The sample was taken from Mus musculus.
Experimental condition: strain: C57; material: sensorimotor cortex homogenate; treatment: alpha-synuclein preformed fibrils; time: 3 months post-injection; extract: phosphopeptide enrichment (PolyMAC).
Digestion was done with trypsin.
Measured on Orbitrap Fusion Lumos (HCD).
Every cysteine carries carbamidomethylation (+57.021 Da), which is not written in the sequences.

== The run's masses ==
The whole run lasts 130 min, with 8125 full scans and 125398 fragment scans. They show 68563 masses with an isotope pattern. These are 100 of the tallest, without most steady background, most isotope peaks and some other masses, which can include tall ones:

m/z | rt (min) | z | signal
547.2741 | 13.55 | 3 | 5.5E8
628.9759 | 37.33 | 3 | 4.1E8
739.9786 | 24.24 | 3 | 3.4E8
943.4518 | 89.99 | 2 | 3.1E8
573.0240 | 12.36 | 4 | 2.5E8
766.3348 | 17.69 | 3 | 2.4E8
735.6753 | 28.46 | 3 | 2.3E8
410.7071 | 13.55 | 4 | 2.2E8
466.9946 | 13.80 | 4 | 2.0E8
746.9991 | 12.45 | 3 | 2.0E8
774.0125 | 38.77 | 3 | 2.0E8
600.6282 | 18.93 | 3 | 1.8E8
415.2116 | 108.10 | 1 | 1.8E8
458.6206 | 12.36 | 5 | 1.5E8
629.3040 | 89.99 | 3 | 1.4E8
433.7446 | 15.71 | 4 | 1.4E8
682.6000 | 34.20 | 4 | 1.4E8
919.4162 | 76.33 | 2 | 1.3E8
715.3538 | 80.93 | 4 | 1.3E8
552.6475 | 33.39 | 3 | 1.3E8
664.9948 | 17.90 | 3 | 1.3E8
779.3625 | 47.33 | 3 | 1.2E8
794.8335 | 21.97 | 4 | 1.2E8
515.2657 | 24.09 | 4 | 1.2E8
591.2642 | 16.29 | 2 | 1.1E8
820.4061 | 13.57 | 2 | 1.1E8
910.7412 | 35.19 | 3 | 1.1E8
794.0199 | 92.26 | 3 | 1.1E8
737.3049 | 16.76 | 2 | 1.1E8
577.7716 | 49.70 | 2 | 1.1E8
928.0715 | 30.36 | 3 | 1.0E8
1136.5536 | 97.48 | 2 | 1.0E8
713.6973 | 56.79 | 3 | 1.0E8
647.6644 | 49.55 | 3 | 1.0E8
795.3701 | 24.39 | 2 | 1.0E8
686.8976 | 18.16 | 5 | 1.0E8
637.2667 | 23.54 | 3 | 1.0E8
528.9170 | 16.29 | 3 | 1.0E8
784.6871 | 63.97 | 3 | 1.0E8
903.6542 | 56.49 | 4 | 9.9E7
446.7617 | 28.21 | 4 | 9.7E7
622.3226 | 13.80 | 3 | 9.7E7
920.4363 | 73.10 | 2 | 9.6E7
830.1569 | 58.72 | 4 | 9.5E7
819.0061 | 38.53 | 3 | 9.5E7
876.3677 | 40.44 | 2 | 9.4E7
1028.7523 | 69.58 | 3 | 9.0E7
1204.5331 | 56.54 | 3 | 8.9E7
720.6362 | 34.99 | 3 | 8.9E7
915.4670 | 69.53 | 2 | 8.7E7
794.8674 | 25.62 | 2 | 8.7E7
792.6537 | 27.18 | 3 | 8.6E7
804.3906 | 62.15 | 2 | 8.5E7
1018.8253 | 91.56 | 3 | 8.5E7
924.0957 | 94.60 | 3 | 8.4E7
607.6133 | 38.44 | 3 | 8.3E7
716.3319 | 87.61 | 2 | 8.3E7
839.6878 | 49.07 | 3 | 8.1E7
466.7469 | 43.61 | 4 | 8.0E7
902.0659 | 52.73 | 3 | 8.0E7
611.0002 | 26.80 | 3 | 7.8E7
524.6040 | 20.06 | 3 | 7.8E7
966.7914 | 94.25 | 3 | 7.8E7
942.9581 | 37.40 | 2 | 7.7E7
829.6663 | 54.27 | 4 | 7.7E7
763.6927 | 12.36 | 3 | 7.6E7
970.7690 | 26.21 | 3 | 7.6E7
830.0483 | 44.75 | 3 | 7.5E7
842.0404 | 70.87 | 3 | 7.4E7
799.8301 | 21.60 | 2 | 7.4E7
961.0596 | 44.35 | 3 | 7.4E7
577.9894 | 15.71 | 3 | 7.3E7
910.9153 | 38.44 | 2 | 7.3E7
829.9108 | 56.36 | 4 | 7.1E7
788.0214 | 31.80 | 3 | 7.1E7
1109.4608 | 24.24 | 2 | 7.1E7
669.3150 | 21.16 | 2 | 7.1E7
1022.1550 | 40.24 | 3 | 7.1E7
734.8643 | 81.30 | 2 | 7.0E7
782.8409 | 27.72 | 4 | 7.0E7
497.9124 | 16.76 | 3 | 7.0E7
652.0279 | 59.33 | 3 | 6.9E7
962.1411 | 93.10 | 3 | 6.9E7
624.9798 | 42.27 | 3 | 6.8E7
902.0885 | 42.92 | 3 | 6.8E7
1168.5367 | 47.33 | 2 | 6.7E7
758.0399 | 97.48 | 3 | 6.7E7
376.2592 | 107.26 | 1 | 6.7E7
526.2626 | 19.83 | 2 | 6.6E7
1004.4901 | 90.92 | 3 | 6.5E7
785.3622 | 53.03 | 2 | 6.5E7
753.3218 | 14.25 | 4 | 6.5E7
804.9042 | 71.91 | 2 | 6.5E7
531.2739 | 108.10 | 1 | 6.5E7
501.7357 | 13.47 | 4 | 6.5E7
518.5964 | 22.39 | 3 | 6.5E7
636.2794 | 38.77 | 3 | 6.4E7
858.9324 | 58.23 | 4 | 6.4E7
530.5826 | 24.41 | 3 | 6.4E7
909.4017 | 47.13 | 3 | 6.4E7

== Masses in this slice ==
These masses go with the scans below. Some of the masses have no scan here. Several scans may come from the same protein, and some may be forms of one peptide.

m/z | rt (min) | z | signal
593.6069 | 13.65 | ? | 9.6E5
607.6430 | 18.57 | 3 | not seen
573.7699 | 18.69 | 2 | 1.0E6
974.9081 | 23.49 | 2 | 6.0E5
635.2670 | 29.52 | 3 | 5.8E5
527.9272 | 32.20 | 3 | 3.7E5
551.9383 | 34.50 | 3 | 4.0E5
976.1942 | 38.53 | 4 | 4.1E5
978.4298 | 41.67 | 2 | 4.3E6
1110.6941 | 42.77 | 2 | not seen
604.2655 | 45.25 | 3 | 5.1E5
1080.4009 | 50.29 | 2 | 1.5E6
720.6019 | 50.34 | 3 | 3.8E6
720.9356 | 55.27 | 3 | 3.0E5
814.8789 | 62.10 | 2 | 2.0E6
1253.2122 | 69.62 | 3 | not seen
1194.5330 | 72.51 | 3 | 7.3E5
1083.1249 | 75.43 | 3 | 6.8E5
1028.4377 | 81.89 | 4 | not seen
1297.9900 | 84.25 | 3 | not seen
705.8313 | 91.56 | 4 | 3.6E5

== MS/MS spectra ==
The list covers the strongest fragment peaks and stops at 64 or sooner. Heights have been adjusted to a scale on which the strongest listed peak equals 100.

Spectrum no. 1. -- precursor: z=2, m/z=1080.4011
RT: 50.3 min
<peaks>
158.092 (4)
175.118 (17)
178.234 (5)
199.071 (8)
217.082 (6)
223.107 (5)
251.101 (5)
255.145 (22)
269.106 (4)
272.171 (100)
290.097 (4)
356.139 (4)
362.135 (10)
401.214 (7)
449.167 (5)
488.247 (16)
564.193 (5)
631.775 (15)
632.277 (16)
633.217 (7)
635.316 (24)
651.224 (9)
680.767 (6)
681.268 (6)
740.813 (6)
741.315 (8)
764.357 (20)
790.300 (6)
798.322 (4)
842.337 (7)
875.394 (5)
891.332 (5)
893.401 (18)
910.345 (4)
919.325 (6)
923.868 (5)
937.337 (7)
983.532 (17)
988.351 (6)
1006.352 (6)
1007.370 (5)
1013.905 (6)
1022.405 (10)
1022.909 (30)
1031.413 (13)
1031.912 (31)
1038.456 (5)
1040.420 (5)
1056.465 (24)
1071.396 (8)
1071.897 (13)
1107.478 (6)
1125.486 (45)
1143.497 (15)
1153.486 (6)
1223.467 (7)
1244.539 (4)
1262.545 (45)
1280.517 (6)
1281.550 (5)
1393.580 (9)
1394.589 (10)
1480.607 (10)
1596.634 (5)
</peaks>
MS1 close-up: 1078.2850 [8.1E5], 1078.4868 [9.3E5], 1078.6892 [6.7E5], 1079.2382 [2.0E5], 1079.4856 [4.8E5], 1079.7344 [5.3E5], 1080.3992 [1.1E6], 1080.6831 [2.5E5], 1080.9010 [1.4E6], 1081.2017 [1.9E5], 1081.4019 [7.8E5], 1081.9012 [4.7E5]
Identified fragments: 158.09 -> y1-NH3, 175.12 -> y1, 199.07 -> b2-H2O, 217.08 -> b2, 223.11 -> internal SY-CO, 251.10 -> internal SY, 255.15 -> y2-NH3, 269.11 -> internal MH, 272.17 -> y2, 290.10 -> internal SDS, 356.14 -> internal SMH, 362.14 -> b3-H2O, 401.21 -> y3, 449.17 -> b4-H2O, 488.25 -> y4, 564.19 -> b5-H2O, 631.78 -> y10-H3PO4^2, 632.28 -> y10-H3PO4^2 iso1, 635.32 -> y5, 651.22 -> b6-H2O, 680.77 -> y10^2, 681.27 -> y10^2 iso1, 740.81 -> y12-H3PO4^2, 741.32 -> y12-H3PO4^2 iso1, 764.36 -> y6, 798.32 -> y13-H3PO4^2, 875.39 -> y7-H2O, 893.40 -> y7, 919.33 -> b8-H2O, 937.34 -> b8, 1006.35 -> b9-H3PO4, 1007.37 -> y16-NH3^2, 1031.41 -> parent-H3PO4^2, 1031.91 -> parent-H3PO4^2 iso1, 1038.46 -> y8-H2O, 1056.47 -> y8, 1071.40 -> parent-H2O^2, 1071.90 -> parent-H2O^2 iso1, 1125.49 -> y9-H3PO4, 1223.47 -> y9, 1262.55 -> y10-H3PO4, 1393.58 -> y11-H3PO4, 1394.59 -> y11-H3PO4 iso1, 1480.61 -> y12-H3PO4
Proposed peptide: ESYSDSMHS(ph)YEEFSEPR, probability 99%
Protein: Protein unc-13 homolog A (Unc13a, Q4KUS2)

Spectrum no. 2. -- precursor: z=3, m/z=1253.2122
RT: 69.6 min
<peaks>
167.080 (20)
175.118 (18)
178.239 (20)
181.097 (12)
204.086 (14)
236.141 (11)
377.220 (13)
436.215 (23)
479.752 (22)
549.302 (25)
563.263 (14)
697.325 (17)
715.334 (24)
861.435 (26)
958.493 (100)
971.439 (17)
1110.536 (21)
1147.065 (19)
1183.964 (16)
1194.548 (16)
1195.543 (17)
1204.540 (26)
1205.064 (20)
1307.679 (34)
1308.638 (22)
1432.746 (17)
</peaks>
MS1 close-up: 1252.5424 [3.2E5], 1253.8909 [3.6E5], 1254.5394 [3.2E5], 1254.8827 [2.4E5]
Identified fragments: 175.12 -> y1, 436.22 -> y4, 479.75 -> y9^2, 549.30 -> y5, 697.33 -> b8-H2O, 715.33 -> b8, 861.44 -> y8, 958.49 -> y9
Proposed peptide: TAEDAGVAYPSVEDSQEVCTTSFSTS(ph)PPSQLSSSR, probability 30% / TAEDAGVAYPSVEDSQEVCTTSFS(ph)TSPPSQLSSSR, probability 10% / TAEDAGVAYPSVEDSQEVCTTS(ph)FSTSPPSQLSSSR, probability 5%
The site of the modification is ambiguous.
Protein: Autophagy-related protein 13 (Atg13, Q91YI1), if the peptide is right

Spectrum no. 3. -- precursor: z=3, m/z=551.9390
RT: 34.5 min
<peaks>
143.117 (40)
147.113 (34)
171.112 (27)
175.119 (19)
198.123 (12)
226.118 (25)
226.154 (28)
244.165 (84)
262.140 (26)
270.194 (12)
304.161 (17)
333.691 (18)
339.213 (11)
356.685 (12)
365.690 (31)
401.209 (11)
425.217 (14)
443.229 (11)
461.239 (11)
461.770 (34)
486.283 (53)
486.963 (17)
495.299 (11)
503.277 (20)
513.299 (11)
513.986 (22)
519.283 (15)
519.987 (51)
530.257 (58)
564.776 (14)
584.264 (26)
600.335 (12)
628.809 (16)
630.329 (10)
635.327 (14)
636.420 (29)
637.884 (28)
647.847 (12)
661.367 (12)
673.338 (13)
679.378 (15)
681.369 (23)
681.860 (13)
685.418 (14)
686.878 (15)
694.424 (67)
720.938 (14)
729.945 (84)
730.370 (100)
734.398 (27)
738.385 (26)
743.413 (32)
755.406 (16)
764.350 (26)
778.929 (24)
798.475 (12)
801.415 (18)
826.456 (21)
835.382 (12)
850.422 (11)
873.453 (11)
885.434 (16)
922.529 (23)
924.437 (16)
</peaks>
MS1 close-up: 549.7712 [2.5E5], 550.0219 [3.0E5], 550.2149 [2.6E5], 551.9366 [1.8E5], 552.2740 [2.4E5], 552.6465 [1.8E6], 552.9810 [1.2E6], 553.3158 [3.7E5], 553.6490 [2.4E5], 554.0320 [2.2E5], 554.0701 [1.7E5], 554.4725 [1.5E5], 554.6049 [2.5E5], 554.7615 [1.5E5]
Identified fragments: 147.11 -> y1, 262.14 -> y2, 270.19 -> b2, 339.21 -> b3-H3PO4, 356.69 -> y6-H2O^2, 365.69 -> y6^2, 401.21 -> y7^2, 486.28 -> b4-H3PO4, 519.28 -> parent-H3PO4^3, 584.26 -> b4, 630.33 -> b11-H2O^2, 647.85 -> b12-H3PO4^2, 730.37 -> y6, 764.35 -> b6-H2O, 801.42 -> y7, 826.46 -> b8-H3PO4, 835.38 -> b7-H2O, 924.44 -> b8
Proposed peptide: RIS(ph)FPTAAPQKDDK, probability 99%
Protein: Protein unc-13 homolog A (Unc13a, Q4KUS2)

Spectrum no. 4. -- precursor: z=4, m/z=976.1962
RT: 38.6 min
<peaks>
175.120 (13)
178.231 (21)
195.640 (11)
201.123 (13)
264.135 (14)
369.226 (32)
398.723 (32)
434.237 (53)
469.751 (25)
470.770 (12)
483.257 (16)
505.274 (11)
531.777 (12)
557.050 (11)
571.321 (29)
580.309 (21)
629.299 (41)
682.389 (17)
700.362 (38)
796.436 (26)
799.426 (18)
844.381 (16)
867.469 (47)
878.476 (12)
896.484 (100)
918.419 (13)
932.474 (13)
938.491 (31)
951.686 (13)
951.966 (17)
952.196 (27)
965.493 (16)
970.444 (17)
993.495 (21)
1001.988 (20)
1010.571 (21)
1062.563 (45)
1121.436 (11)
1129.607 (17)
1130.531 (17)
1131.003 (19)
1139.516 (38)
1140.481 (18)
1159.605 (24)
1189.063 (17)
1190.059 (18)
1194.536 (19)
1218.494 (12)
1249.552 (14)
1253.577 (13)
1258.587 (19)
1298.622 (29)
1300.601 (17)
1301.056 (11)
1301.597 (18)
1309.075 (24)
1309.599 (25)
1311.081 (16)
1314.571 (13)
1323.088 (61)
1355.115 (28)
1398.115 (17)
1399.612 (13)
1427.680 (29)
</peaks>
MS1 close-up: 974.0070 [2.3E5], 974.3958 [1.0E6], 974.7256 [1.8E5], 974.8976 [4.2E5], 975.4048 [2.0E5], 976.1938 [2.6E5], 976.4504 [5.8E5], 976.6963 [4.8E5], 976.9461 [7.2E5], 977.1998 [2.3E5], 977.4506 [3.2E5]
Identified fragments: 175.12 -> y1, 201.12 -> b2, 369.23 -> y3, 398.72 -> b7^2, 434.24 -> b8^2, 469.75 -> b9^2, 483.26 -> y9-H3PO4^2, 505.27 -> b10^2, 531.78 -> y10-H3PO4^2, 571.32 -> y5, 580.31 -> y11-H3PO4^2, 629.30 -> y11^2, 682.39 -> b6, 700.36 -> y6, 796.44 -> b7, 799.43 -> y7, 867.47 -> b8, 878.48 -> y8-H2O, 896.48 -> y8, 938.49 -> b9, 951.69 -> parent-H3PO4^4, 965.49 -> y9-H3PO4, 1001.99 -> y18-H3PO4^2, 1062.56 -> y10-H3PO4, 1139.52 -> y20-H3PO4^2, 1159.61 -> y11-H3PO4, 1189.06 -> y21-H3PO4^2, 1249.55 -> b23-H2O^2, 1253.58 -> y22-H3PO4^2, 1258.59 -> b23^2, 1298.62 -> b13, 1311.08 -> y23-H3PO4^2, 1314.57 -> b24-NH3^2, 1323.09 -> b24^2, 1398.12 -> y25-H3PO4^2, 1427.68 -> b14
Proposed peptide: TVRPEVNAAASSDEVCDGDREKEEPPS(ph)PVETTPPR, probability 99%
Protein: Lysine-specific demethylase PHF2 (Phf2, Q9WTU0)

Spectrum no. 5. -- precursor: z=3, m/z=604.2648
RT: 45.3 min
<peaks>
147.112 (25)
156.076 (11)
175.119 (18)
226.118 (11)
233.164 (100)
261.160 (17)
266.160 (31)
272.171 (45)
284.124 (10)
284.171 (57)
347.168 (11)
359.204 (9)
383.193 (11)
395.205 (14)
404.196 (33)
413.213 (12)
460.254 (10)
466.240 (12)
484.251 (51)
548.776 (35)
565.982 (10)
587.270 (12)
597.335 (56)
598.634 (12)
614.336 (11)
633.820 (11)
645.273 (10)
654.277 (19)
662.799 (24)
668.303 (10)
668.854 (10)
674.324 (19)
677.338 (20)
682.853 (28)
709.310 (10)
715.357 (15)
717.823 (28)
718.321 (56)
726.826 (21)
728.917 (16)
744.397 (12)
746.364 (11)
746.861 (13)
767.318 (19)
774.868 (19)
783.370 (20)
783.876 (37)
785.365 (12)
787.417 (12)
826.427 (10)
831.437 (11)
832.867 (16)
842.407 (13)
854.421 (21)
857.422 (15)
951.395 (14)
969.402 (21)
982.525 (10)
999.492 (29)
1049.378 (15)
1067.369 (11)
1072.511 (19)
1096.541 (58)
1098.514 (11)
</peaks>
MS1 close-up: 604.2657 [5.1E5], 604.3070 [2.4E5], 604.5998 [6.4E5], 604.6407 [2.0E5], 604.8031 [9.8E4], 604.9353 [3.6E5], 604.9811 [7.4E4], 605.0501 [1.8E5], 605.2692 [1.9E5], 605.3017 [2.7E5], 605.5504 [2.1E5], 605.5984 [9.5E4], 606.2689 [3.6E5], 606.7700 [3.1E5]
Identified fragments: 147.11 -> y1, 233.16 -> a2, 261.16 -> b2, 266.16 -> y2-H2O, 284.17 -> y2, 395.21 -> y3-H2O, 413.21 -> y3, 466.24 -> y4-H2O, 484.25 -> y4, 597.34 -> y5, 645.27 -> y11-H2O^2, 654.28 -> y11^2, 662.80 -> y12-H3PO4^2, 726.83 -> y13-H3PO4^2, 744.40 -> y6, 783.37 -> y14-H3PO4^2, 783.88 -> y14-H3PO4^2 iso1, 831.44 -> y7, 969.40 -> b9-H3PO4, 1049.38 -> b9-H2O, 1067.37 -> b9, 1072.51 -> y10-H3PO4
Proposed peptide: FLQDHGS(ph)DSFLAEHK, probability 95%
Protein: Peptidyl-prolyl cis-trans isomerase FKBP3 (Fkbp3, Q62446)
Probably co-isolated: KLDDDKPPDICLEPR, charge 3, m/z 604.30; its peaks: 175.12 -> y1, 272.17 -> y2, 587.27 -> b5, 674.32 -> y5, 715.36 -> b6, 787.42 -> y6, 999.49 -> y8, 1096.54 -> y9

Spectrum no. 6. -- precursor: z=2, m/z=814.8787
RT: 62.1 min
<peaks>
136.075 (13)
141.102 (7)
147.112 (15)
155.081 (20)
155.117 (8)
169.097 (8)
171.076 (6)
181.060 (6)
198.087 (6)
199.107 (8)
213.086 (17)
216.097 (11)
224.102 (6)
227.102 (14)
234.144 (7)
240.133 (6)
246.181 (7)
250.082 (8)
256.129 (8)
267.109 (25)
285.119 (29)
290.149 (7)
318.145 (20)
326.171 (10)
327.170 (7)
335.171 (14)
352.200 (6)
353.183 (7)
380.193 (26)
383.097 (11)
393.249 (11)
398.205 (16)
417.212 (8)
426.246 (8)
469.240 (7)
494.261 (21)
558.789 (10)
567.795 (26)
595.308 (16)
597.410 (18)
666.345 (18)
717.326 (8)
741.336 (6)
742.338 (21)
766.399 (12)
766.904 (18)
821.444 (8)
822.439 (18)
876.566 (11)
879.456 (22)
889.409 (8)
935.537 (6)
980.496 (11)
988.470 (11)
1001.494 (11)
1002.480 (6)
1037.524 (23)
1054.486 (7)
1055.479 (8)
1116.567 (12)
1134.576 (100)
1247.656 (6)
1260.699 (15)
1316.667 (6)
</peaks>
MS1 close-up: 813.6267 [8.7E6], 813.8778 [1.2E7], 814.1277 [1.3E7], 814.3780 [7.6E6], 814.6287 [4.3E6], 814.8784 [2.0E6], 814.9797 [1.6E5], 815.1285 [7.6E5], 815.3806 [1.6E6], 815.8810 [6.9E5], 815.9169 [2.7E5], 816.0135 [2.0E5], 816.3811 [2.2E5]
Identified fragments: -
Proposed peptide: not identified

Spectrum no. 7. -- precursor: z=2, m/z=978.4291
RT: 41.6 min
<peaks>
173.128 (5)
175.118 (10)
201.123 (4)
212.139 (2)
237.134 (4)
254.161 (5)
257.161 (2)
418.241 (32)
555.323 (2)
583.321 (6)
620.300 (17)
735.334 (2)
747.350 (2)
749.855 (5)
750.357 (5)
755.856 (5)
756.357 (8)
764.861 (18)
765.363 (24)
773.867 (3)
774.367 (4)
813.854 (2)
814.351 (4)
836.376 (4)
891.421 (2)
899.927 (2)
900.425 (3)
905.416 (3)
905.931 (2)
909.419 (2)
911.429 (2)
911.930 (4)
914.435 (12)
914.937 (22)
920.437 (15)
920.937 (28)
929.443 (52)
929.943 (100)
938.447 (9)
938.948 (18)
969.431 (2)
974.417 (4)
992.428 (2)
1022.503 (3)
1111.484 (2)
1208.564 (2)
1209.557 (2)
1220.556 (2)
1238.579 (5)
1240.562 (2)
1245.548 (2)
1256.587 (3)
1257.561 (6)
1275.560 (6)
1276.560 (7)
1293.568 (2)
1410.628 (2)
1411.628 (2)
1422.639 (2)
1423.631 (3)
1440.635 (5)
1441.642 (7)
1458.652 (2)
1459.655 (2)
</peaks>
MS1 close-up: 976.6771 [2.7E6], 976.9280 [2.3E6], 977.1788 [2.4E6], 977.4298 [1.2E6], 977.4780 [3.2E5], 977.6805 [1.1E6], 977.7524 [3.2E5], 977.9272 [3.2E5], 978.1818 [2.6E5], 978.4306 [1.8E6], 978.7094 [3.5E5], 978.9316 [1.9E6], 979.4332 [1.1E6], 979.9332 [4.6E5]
Identified fragments: 173.13 -> a2, 175.12 -> y1, 201.12 -> b2, 257.16 -> y2-NH3, 418.24 -> y4, 555.32 -> a5, 583.32 -> b5, 620.30 -> y6, 735.33 -> y7, 764.86 -> y14-H3PO4^2, 765.36 -> y14-H3PO4^2 iso1, 813.85 -> y14^2, 814.35 -> y14^2 iso1, 836.38 -> y8, 929.44 -> parent-H3PO4^2, 929.94 -> parent-H3PO4^2 iso1, 969.43 -> parent-H2O^2, 992.43 -> y10-H3PO4, 1022.50 -> b9-H3PO4, 1238.58 -> b11-H3PO4, 1275.56 -> y12-H3PO4, 1276.56 -> y12-H3PO4 iso1, 1440.64 -> b13-H3PO4, 1441.64 -> b13-H3PO4 iso1
Proposed peptide: SLEPRPWS(ph)STDSDGSVR, probability 50% / SLEPRPWSS(ph)TDSDGSVR, probability 45%
The site of the modification is ambiguous.
Protein: R3H domain-containing protein 2 (R3hdm2, Q80TM6)

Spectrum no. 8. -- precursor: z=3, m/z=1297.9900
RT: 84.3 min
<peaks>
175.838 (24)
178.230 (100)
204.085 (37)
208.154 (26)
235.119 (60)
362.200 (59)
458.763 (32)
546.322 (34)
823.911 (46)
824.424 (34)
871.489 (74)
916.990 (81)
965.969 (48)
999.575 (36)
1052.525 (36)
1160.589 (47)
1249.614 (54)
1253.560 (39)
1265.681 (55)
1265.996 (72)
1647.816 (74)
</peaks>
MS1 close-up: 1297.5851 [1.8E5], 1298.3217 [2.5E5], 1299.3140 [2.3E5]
Identified fragments: 362.20 -> y3, 546.32 -> y5, 871.49 -> y8, 916.99 -> b17^2, 965.97 -> y18^2, 999.58 -> y9
Proposed peptide: TTIPHALLTWRPTSGEAEPPS(ph)PSAVSEKPLDAISQK, probability 35% / TTIPHALLTWRPTSGEAEPPSPS(ph)AVSEKPLDAISQK, probability 10% / TTIPHALLTWRPTSGEAEPPSPSAVS(ph)EKPLDAISQK, probability 10%
The site of the modification is ambiguous.
Protein: Brefeldin A-inhibited guanine nucleotide-exchange protein 1 (Arfgef1, G3X9K3), if the peptide is right

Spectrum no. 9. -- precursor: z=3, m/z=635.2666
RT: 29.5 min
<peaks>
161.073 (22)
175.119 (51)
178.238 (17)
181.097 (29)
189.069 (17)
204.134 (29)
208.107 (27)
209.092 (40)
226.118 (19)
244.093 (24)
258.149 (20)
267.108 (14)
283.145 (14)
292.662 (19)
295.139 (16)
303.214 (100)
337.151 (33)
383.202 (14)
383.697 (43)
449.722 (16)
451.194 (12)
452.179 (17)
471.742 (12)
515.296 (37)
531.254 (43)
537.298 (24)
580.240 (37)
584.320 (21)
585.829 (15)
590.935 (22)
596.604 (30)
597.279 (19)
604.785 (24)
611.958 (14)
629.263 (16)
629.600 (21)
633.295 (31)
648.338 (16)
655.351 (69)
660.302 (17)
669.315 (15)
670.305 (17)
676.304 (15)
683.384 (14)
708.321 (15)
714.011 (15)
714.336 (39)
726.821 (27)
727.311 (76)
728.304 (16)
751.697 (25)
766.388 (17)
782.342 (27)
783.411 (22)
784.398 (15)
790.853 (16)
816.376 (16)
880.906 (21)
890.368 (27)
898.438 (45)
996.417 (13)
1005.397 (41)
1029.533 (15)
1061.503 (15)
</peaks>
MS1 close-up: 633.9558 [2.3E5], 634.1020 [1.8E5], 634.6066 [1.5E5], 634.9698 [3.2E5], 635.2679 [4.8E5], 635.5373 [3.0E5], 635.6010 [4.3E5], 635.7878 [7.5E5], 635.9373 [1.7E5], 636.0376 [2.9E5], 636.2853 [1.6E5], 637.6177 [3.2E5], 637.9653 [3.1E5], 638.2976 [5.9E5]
Identified fragments: 175.12 -> y1, 208.11 -> b2-H2O, 209.09 -> b2-NH3, 226.12 -> b2, 244.09 -> internal QD, 258.15 -> y4^2, 292.66 -> y5-H3PO4^2, 303.21 -> y2, 337.15 -> b3-NH3, 449.72 -> y8-H3PO4^2, 451.19 -> b4-H2O, 452.18 -> b4-NH3, 515.30 -> y4, 531.25 -> y9-H3PO4^2, 580.24 -> y9^2, 584.32 -> y5-H3PO4, 604.79 -> y10-H3PO4^2, 629.26 -> parent-H2O^3, 629.60 -> parent-NH3^3, 655.35 -> y6-H3PO4, 669.32 -> y11-H3PO4^2, 726.82 -> y12-H3PO4^2, 727.31 -> b6-H2O, 783.41 -> y7-H3PO4, 790.85 -> y13-H3PO4^2, 890.37 -> b7-H2O, 898.44 -> y8-H3PO4, 996.42 -> y8, 1005.40 -> b8-H2O, 1061.50 -> y9-H3PO4
Proposed peptide: QPQDEFYDQAS(ph)PDKR, probability 99%
Protein: Protocadherin 9 (Pcdh9, F8VPK8)

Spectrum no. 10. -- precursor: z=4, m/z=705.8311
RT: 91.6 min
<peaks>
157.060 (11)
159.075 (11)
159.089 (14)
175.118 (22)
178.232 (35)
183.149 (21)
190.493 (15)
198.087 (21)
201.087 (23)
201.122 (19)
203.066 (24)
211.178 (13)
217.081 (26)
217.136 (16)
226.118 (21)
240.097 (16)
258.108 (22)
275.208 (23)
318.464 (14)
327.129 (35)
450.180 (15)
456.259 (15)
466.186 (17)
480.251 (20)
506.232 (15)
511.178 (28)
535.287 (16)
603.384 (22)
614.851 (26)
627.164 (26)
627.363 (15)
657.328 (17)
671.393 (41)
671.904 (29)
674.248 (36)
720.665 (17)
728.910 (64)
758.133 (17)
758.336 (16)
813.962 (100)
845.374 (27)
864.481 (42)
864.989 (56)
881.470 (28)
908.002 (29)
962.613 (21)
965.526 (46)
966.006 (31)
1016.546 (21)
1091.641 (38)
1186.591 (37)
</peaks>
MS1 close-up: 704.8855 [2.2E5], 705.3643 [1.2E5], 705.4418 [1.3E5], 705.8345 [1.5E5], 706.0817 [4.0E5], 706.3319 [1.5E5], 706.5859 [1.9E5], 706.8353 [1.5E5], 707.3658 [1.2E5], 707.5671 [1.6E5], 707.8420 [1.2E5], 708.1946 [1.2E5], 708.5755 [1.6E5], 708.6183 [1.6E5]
Identified fragments: 203.07 -> b2, 275.21 -> y2, 603.38 -> y5, 614.85 -> y10^2, 627.16 -> b5, 671.39 -> y11^2, 728.91 -> y12^2, 813.96 -> y14^2, 864.48 -> y15^2, 864.99 -> y15^2 iso1, 908.00 -> y16^2, 962.61 -> y8, 965.53 -> y17^2, 1091.64 -> y9
Proposed peptide: DSS(ph)QEYTDSTGIDLHEFLVNTLKK, probability 80% / DS(ph)SQEYTDSTGIDLHEFLVNTLKK, probability 5% / DSSQEY(ph)TDSTGIDLHEFLVNTLKK, probability 5%
The site of the modification is ambiguous.
Protein: R3H domain-containing protein 2 (R3hdm2, Q80TM6)

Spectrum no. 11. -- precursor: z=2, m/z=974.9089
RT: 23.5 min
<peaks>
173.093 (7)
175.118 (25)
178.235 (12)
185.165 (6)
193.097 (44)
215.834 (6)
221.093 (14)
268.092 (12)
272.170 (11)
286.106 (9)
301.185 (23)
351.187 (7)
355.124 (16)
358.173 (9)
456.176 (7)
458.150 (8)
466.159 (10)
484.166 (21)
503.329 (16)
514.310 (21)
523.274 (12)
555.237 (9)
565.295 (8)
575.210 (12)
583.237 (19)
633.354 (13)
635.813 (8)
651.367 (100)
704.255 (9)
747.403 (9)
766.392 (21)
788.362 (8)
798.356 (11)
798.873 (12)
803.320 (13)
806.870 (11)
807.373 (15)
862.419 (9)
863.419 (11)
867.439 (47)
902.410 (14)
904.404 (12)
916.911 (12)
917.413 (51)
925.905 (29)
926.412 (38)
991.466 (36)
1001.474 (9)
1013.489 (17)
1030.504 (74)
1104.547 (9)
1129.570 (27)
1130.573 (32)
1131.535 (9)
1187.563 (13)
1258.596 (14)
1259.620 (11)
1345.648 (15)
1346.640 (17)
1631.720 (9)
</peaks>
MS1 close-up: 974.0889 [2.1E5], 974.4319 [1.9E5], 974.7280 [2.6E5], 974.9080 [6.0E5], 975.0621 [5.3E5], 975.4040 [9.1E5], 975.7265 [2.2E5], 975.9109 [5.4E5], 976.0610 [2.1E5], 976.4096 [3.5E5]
Identified fragments: 193.10 -> a2, 221.09 -> b2, 301.19 -> y3, 351.19 -> internal HGR, 514.31 -> y5, 565.30 -> y10^2, 651.37 -> y6, 766.39 -> y7, 867.44 -> y8, 925.91 -> parent-H3PO4^2, 926.41 -> parent-H3PO4^2 iso1, 1013.49 -> y9-NH3, 1030.50 -> y9, 1129.57 -> y10, 1130.57 -> y10 iso1, 1258.60 -> y11, 1345.65 -> y12, 1346.64 -> y12 iso1
Proposed peptide: GYTS(ph)DSEVYTDHGRPGK, probability 65% / GYT(ph)SDSEVYTDHGRPGK, probability 30%
The site of the modification is ambiguous.
Protein: Golgi-specific brefeldin A-resistance guanine nucleotide exchange factor 1 (Gbf1, Q6DFZ1)

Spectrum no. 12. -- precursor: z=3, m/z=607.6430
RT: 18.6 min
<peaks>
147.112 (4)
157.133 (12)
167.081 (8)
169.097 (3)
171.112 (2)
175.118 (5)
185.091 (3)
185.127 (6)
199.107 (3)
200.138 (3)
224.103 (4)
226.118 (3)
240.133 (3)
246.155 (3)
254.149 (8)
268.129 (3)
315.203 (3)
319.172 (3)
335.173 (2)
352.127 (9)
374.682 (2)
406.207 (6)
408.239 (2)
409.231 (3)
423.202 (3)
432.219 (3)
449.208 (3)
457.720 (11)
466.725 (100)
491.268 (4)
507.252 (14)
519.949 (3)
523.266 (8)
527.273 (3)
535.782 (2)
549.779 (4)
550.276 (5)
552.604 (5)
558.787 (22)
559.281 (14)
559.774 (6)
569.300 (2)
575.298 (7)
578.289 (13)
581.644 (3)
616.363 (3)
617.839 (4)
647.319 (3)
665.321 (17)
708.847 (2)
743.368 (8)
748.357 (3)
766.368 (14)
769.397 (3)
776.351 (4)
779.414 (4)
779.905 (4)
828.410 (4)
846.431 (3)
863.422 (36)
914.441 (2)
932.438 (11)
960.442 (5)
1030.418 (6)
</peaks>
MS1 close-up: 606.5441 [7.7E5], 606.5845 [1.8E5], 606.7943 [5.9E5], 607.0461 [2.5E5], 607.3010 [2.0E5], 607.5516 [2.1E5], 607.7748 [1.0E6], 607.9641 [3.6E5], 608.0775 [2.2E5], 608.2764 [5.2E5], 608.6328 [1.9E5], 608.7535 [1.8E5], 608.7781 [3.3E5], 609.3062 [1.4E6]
Identified fragments: -
Proposed peptide: unidentified

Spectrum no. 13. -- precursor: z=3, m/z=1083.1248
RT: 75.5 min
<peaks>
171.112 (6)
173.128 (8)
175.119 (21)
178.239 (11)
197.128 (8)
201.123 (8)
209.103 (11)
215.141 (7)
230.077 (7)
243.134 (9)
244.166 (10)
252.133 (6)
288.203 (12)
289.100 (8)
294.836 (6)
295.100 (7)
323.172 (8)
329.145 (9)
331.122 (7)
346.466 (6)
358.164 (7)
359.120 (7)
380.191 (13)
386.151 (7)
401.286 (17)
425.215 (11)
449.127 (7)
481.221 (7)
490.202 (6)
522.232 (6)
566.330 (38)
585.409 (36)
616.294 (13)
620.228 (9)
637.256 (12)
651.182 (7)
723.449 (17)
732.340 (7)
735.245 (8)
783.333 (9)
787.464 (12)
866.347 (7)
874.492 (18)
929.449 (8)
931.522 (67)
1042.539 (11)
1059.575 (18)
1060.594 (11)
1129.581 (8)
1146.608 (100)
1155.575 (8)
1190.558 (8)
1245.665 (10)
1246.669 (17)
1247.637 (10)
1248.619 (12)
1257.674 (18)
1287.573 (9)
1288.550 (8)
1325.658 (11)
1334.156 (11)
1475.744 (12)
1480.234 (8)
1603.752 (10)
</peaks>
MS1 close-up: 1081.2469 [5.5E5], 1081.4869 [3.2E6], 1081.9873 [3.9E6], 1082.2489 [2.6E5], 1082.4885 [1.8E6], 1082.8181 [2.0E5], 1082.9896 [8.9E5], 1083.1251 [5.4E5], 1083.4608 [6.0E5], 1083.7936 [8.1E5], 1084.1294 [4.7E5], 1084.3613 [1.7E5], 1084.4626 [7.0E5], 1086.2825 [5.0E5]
Identified fragments: 175.12 -> y1, 215.14 -> internal LE-CO, 230.08 -> internal ND, 243.13 -> internal LE, 288.20 -> y2, 329.15 -> internal DNV, 331.12 -> internal QSD, 359.12 -> internal NDE, 401.29 -> y3, 425.22 -> b4-H3PO4, 449.13 -> internal CCQ, 585.41 -> y5, 783.33 -> b7-H3PO4, 787.46 -> y7, 874.49 -> y8, 931.52 -> y9, 1042.54 -> y10-NH3, 1059.58 -> y10, 1129.58 -> y11-NH3, 1146.61 -> y11, 1245.67 -> y12
Proposed peptide: QNS(ph)LNDECCQSDLEDNVSQGSSDALLLR, probability 80% / QNSLNDECCQS(ph)DLEDNVSQGSSDALLLR, probability 10%
The site of the modification is ambiguous.
Protein: BTB/POZ domain-containing protein KCTD8 (Kctd8, Q50H33)

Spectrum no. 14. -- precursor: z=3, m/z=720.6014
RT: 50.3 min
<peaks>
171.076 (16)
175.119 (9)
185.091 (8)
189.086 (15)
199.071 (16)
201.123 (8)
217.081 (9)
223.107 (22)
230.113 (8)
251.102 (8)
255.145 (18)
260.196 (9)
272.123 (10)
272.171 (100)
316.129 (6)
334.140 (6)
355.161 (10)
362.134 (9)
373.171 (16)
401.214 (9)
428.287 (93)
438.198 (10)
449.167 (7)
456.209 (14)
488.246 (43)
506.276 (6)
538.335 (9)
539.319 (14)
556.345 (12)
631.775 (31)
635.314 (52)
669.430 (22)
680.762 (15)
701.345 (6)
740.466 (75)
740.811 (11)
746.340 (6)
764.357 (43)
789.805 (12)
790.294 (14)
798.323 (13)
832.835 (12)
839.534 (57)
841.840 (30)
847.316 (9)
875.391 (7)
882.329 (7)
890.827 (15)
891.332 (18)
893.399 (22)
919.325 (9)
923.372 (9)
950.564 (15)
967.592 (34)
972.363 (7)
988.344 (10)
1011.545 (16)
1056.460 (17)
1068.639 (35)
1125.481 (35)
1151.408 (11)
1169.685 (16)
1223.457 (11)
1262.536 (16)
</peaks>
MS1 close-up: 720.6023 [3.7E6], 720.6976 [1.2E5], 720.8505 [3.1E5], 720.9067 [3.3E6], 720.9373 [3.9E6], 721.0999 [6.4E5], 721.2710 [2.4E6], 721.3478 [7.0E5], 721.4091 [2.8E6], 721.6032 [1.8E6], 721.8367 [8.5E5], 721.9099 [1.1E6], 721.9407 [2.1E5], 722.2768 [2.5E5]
Same neutral mass as scan 1, at another charge and at about the same time. The peaks in common include that scan's y3, y4, y5, y6, y7, y8, y9 and y10^2.
Identified fragments: 175.12 -> y1, 189.09 -> a2, 199.07 -> b2-H2O, 217.08 -> b2, 223.11 -> internal SY-CO, 251.10 -> internal SY, 255.15 -> y2-NH3, 272.17 -> y2, 362.13 -> b3-H2O, 401.21 -> y3, 438.20 -> y7-H2O^2, 449.17 -> b4-H2O, 488.25 -> y4, 631.78 -> y10-H3PO4^2, 635.31 -> y5, 680.76 -> y10^2, 740.81 -> y12-H3PO4^2, 746.34 -> y6-H2O, 764.36 -> y6, 789.81 -> y12^2, 798.32 -> y13-H3PO4^2, 841.84 -> y14-H3PO4^2, 847.32 -> y13^2, 875.39 -> y7-H2O, 890.83 -> y14^2, 891.33 -> y14^2 iso1, 893.40 -> y7, 919.33 -> b8-H2O, 923.37 -> y15-H3PO4^2, 972.36 -> y15^2, 1056.46 -> y8, 1125.48 -> y9-H3PO4, 1223.46 -> y9, 1262.54 -> y10-H3PO4
Proposed peptide: ESYSDSMHS(ph)YEEFSEPR, probability 99%
Protein: Protein unc-13 homolog A (Unc13a, Q4KUS2)
Probably co-isolated: GDVTTQVALQPALK, charge 2, m/z 720.91; its peaks: 260.20 -> y2, 272.12 -> b3, 373.17 -> b4, 428.29 -> y4, 556.35 -> y5, 669.43 -> y6, 701.35 -> b7, 740.47 -> y7, 839.53 -> y8, 967.59 -> y9, 1068.64 -> y10, 1169.69 -> y11

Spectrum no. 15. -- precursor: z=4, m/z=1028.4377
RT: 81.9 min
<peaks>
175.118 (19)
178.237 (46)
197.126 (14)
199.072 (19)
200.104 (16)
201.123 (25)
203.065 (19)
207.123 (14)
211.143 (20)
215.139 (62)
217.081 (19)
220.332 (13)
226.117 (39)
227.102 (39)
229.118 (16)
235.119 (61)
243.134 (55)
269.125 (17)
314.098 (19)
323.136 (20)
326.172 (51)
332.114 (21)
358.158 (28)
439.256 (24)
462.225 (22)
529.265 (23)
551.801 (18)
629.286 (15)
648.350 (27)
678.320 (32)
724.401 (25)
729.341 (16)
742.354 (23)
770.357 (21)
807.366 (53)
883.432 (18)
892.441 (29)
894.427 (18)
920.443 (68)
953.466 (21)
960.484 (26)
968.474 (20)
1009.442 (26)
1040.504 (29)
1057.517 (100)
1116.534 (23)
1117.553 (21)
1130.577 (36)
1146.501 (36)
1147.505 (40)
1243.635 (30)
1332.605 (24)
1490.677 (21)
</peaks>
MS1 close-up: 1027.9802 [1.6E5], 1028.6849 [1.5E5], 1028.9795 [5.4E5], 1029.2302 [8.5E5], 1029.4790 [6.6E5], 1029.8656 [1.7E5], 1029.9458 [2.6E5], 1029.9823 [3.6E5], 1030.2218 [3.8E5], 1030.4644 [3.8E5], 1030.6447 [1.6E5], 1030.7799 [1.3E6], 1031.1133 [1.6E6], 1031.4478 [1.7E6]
Identified fragments: 175.12 -> y1, 200.10 -> b2, 269.13 -> b3-H2O, 648.35 -> y5, 894.43 -> y7, 953.47 -> b10-NH3, 1009.44 -> y8, 1146.50 -> y9, 1147.51 -> y9 iso1, 1332.61 -> y11, 1490.68 -> y13
Proposed peptide: AQSASVESIPEVLEECTS(ph)PADHSDSASVHDMDYVNPR picked at isotope +1, probability 20% / AQS(ph)ASVESIPEVLEECTSPADHSDSASVHDMDYVNPR picked at isotope +1, probability 15% / AQSASVES(ph)IPEVLEECTSPADHSDSASVHDMDYVNPR picked at isotope +1, probability 10% / AQSAS(ph)VESIPEVLEECTSPADHSDSASVHDMDYVNPR picked at isotope +1, probability 10%
The site of the modification is ambiguous.
Protein: Golgi-specific brefeldin A-resistance guanine nucleotide exchange factor 1 (Gbf1, Q6DFZ1), if the peptide is right

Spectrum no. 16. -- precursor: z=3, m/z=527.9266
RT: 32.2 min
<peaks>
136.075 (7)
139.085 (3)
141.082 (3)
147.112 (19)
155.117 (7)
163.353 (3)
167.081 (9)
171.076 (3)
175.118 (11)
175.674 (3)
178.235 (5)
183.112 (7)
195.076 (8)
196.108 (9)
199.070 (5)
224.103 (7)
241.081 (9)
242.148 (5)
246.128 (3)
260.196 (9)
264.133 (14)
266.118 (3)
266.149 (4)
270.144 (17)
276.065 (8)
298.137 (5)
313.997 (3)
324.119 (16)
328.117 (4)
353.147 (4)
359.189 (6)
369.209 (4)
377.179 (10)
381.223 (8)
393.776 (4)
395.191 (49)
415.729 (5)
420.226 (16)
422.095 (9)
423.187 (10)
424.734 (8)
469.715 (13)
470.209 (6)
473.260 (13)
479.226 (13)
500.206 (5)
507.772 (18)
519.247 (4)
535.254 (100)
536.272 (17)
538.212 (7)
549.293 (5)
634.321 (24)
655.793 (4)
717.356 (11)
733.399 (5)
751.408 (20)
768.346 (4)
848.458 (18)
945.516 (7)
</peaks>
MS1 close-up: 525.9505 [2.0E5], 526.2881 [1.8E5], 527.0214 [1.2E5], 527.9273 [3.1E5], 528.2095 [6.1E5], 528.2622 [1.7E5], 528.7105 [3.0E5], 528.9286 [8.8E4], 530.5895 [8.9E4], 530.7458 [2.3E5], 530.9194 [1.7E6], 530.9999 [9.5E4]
Identified fragments: 147.11 -> y1, 260.20 -> y2, 420.23 -> y3, 535.25 -> y4, 717.36 -> b6
Proposed peptide: FLAEQQSEIDCLK picked at isotope +1, probability 75%
Protein: Nucleoprotein TPR (Tpr, F6ZDS4), if the peptide is right

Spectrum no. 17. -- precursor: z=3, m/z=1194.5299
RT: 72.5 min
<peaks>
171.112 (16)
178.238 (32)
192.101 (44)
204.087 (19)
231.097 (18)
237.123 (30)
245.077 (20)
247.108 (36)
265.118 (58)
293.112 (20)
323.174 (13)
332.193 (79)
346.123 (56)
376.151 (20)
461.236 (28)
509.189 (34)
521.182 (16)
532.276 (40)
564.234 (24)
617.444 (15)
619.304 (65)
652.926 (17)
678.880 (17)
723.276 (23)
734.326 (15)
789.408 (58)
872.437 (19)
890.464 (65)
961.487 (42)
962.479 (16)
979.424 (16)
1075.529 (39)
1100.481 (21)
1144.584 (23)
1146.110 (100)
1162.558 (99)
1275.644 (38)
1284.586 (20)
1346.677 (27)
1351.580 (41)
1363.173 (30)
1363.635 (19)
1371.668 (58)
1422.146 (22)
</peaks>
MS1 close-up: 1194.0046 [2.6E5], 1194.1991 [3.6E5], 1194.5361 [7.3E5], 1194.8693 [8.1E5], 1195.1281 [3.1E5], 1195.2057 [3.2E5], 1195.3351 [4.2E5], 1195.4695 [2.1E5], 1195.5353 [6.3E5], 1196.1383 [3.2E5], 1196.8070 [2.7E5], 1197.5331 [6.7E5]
Identified fragments: 171.11 -> internal GL, 231.10 -> internal TE, 237.12 -> a2, 245.08 -> internal ED, 247.11 -> b2-H2O, 265.12 -> b2, 332.19 -> y4, 346.12 -> internal TED, 376.15 -> b3-H2O, 461.24 -> y5, 509.19 -> b4, 532.28 -> y6, 619.30 -> y7, 723.28 -> b6-H2O, 789.41 -> y9, 872.44 -> y10-H2O, 890.46 -> y10, 961.49 -> y11, 1075.53 -> y12, 1162.56 -> y13, 1275.64 -> y14, 1346.68 -> y15, 1363.64 -> y27-NH3^2, 1371.67 -> y28-H3PO4^2
Proposed peptide: YTEDMTPTEQT(ph)PRGSMESLALSNATGLSAEGGAK picked at isotope +1, probability 45% / YTEDMTPTEQTPRGS(ph)MESLALSNATGLSAEGGAK picked at isotope +1, probability 20% / YTEDMTPTEQTPRGSMES(ph)LALSNATGLSAEGGAK picked at isotope +1, probability 20% / YTEDMTPT(ph)EQTPRGSMESLALSNATGLSAEGGAK picked at isotope +1, probability 5%
The site of the modification is ambiguous.
Protein: Prickle-like protein 2 (Prickle2, Q80Y24)

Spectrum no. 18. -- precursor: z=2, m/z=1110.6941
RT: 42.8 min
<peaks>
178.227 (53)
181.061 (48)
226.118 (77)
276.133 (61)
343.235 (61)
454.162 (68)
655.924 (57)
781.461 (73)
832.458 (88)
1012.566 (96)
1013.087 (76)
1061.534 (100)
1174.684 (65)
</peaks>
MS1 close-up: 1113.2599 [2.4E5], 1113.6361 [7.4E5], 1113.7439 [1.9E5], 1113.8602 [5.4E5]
Identified fragments: 343.24 -> b3, 1174.68 -> y11
Proposed peptide: LKTLIVKHLTLANSLSIISR, probability 60%
Protein: Vomeronasal type-1 receptor (Vmn1r82, A0A087WRV1), if the peptide is right

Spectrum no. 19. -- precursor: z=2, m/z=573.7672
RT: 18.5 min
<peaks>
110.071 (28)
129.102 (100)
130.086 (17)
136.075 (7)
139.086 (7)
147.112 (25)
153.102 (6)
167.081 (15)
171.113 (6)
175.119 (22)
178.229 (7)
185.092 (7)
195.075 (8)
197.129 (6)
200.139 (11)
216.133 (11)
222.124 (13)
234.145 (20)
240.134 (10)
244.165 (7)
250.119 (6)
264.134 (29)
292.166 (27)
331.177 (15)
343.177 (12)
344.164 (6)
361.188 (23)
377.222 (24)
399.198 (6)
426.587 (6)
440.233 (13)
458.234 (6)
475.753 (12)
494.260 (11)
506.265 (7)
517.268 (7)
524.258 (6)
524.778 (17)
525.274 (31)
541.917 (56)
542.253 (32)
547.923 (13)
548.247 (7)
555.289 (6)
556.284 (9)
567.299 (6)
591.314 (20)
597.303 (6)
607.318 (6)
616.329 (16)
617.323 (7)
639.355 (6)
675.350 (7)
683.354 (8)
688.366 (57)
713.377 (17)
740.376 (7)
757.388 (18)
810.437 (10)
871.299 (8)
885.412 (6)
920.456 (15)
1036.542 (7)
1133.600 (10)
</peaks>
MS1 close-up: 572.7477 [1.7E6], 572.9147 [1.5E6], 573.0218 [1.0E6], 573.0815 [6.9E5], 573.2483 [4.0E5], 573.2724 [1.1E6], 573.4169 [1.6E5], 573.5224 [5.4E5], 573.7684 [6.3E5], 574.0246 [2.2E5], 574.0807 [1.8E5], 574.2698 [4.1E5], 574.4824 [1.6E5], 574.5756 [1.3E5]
Identified fragments: 129.10 -> y1-H2O, 130.09 -> y1-NH3, 136.08 -> immonium Y, 147.11 -> y1, 216.13 -> y2-H2O, 234.15 -> y2, 292.17 -> b2, 361.19 -> b3-H3PO4, 494.26 -> y4, 524.78 -> parent-H3PO4^2, 555.29 -> b5-H3PO4, 591.31 -> y5, 688.37 -> y6, 757.39 -> y7-H3PO4, 920.46 -> y8-H3PO4
Proposed peptide: KYS(ph)PPPYSK, probability 99%
Protein: Isoform 4 of Neuronal tyrosine-phosphorylated phosphoinositide-3-kinase adapter 2 (Nyap2, Q8BM65-4) (or a close relative)

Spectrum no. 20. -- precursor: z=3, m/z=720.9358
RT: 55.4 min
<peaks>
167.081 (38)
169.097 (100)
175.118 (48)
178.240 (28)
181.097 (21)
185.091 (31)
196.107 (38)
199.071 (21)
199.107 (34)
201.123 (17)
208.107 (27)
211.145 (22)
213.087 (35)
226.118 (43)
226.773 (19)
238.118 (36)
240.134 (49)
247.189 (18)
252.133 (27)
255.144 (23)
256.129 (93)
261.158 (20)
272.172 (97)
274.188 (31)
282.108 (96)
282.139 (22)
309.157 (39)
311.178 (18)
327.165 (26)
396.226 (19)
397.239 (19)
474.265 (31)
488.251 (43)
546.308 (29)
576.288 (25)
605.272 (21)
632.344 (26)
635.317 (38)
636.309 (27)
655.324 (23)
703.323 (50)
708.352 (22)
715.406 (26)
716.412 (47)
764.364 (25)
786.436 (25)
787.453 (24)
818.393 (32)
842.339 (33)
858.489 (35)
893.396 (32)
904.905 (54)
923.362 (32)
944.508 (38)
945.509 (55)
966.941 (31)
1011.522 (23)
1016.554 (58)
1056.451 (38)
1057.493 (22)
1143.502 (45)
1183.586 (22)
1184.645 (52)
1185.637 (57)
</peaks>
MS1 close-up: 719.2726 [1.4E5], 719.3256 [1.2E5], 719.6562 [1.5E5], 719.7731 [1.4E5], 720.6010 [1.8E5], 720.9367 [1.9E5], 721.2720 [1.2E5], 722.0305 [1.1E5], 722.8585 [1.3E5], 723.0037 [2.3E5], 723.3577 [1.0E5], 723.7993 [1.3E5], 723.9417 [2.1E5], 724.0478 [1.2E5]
Identified fragments: 175.12 -> y1, 199.07 -> b2-H2O, 255.14 -> y2-NH3, 272.17 -> y2, 309.16 -> y5-H2O^2, 488.25 -> y4, 635.32 -> y5, 764.36 -> y6, 893.40 -> y7, 923.36 -> y15-H3PO4^2, 1056.45 -> y8, 1143.50 -> y9
Proposed peptide: ESYS(ph)DSMHSYEEFSEPR picked at isotope +1, probability 40% / ES(ph)YSDSMHSYEEFSEPR picked at isotope +1, probability 25% / ESYSDS(ph)MHSYEEFSEPR picked at isotope +1, probability 20% / ESY(ph)SDSMHSYEEFSEPR picked at isotope +1, probability 15%
The site of the modification is ambiguous.
Protein: Protein unc-13 homolog A (Unc13a, Q4KUS2)

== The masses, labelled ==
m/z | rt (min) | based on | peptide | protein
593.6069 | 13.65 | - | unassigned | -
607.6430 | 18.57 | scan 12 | unassigned | -
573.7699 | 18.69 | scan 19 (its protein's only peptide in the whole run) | KYS(ph)PPPYSK | Nyap2 (or a close relative) (rests on one peptide)
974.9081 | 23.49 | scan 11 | GYTS(ph)DSEVYTDHGRPGK (site uncertain) | Gbf1
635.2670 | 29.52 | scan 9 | QPQDEFYDQAS(ph)PDKR | Pcdh9
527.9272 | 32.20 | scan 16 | FLAEQQSEIDCLK picked at isotope +1 (uncertain) | Tpr, if the peptide is right
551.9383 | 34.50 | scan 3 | RIS(ph)FPTAAPQKDDK | Unc13a
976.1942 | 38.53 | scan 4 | TVRPEVNAAASSDEVCDGDREKEEPPS(ph)PVETTPPR | Phf2
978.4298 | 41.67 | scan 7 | SLEPRPWS(ph)STDSDGSVR (site uncertain) | R3hdm2
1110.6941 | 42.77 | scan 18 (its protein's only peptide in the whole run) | LKTLIVKHLTLANSLSIISR (uncertain) | Vmn1r82, if the peptide is right (rests on one peptide)
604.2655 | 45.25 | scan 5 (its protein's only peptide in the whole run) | FLQDHGS(ph)DSFLAEHK | Fkbp3 (rests on one peptide)
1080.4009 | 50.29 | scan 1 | ESYSDSMHS(ph)YEEFSEPR | Unc13a
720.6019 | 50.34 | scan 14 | ESYSDSMHS(ph)YEEFSEPR | Unc13a
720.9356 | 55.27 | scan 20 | ESYS(ph)DSMHSYEEFSEPR picked at isotope +1 (site uncertain) | Unc13a
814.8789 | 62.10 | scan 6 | unassigned | -
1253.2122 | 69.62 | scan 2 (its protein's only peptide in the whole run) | TAEDAGVAYPSVEDSQEVCTTSFSTS(ph)PPSQLSSSR (only a guess) | Atg13, if the peptide is right (rests on one peptide)
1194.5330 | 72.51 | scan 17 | YTEDMTPTEQT(ph)PRGSMESLALSNATGLSAEGGAK picked at isotope +1 (site uncertain) | Prickle2
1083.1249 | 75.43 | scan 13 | QNS(ph)LNDECCQSDLEDNVSQGSSDALLLR (site uncertain) | Kctd8
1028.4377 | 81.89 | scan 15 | AQSASVESIPEVLEECTS(ph)PADHSDSASVHDMDYVNPR picked at isotope +1 (only a guess) | Gbf1, if the peptide is right
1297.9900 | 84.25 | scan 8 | TTIPHALLTWRPTSGEAEPPS(ph)PSAVSEKPLDAISQK (only a guess) | Arfgef1, if the peptide is right
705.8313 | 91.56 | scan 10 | DSS(ph)QEYTDSTGIDLHEFLVNTLKK (site uncertain) | R3hdm2

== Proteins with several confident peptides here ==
- Scans 1, 3, 14 and 20: 2 peptides of Protein unc-13 homolog A (Unc13a, Q4KUS2). These scans cover residues 236-252 and 383-396 of its 1712 residues.
- Scans 7 and 10: 2 peptides of R3H domain-containing protein 2 (R3hdm2, Q80TM6). These scans cover residues 141-164 and 354-370 of its 1044 residues.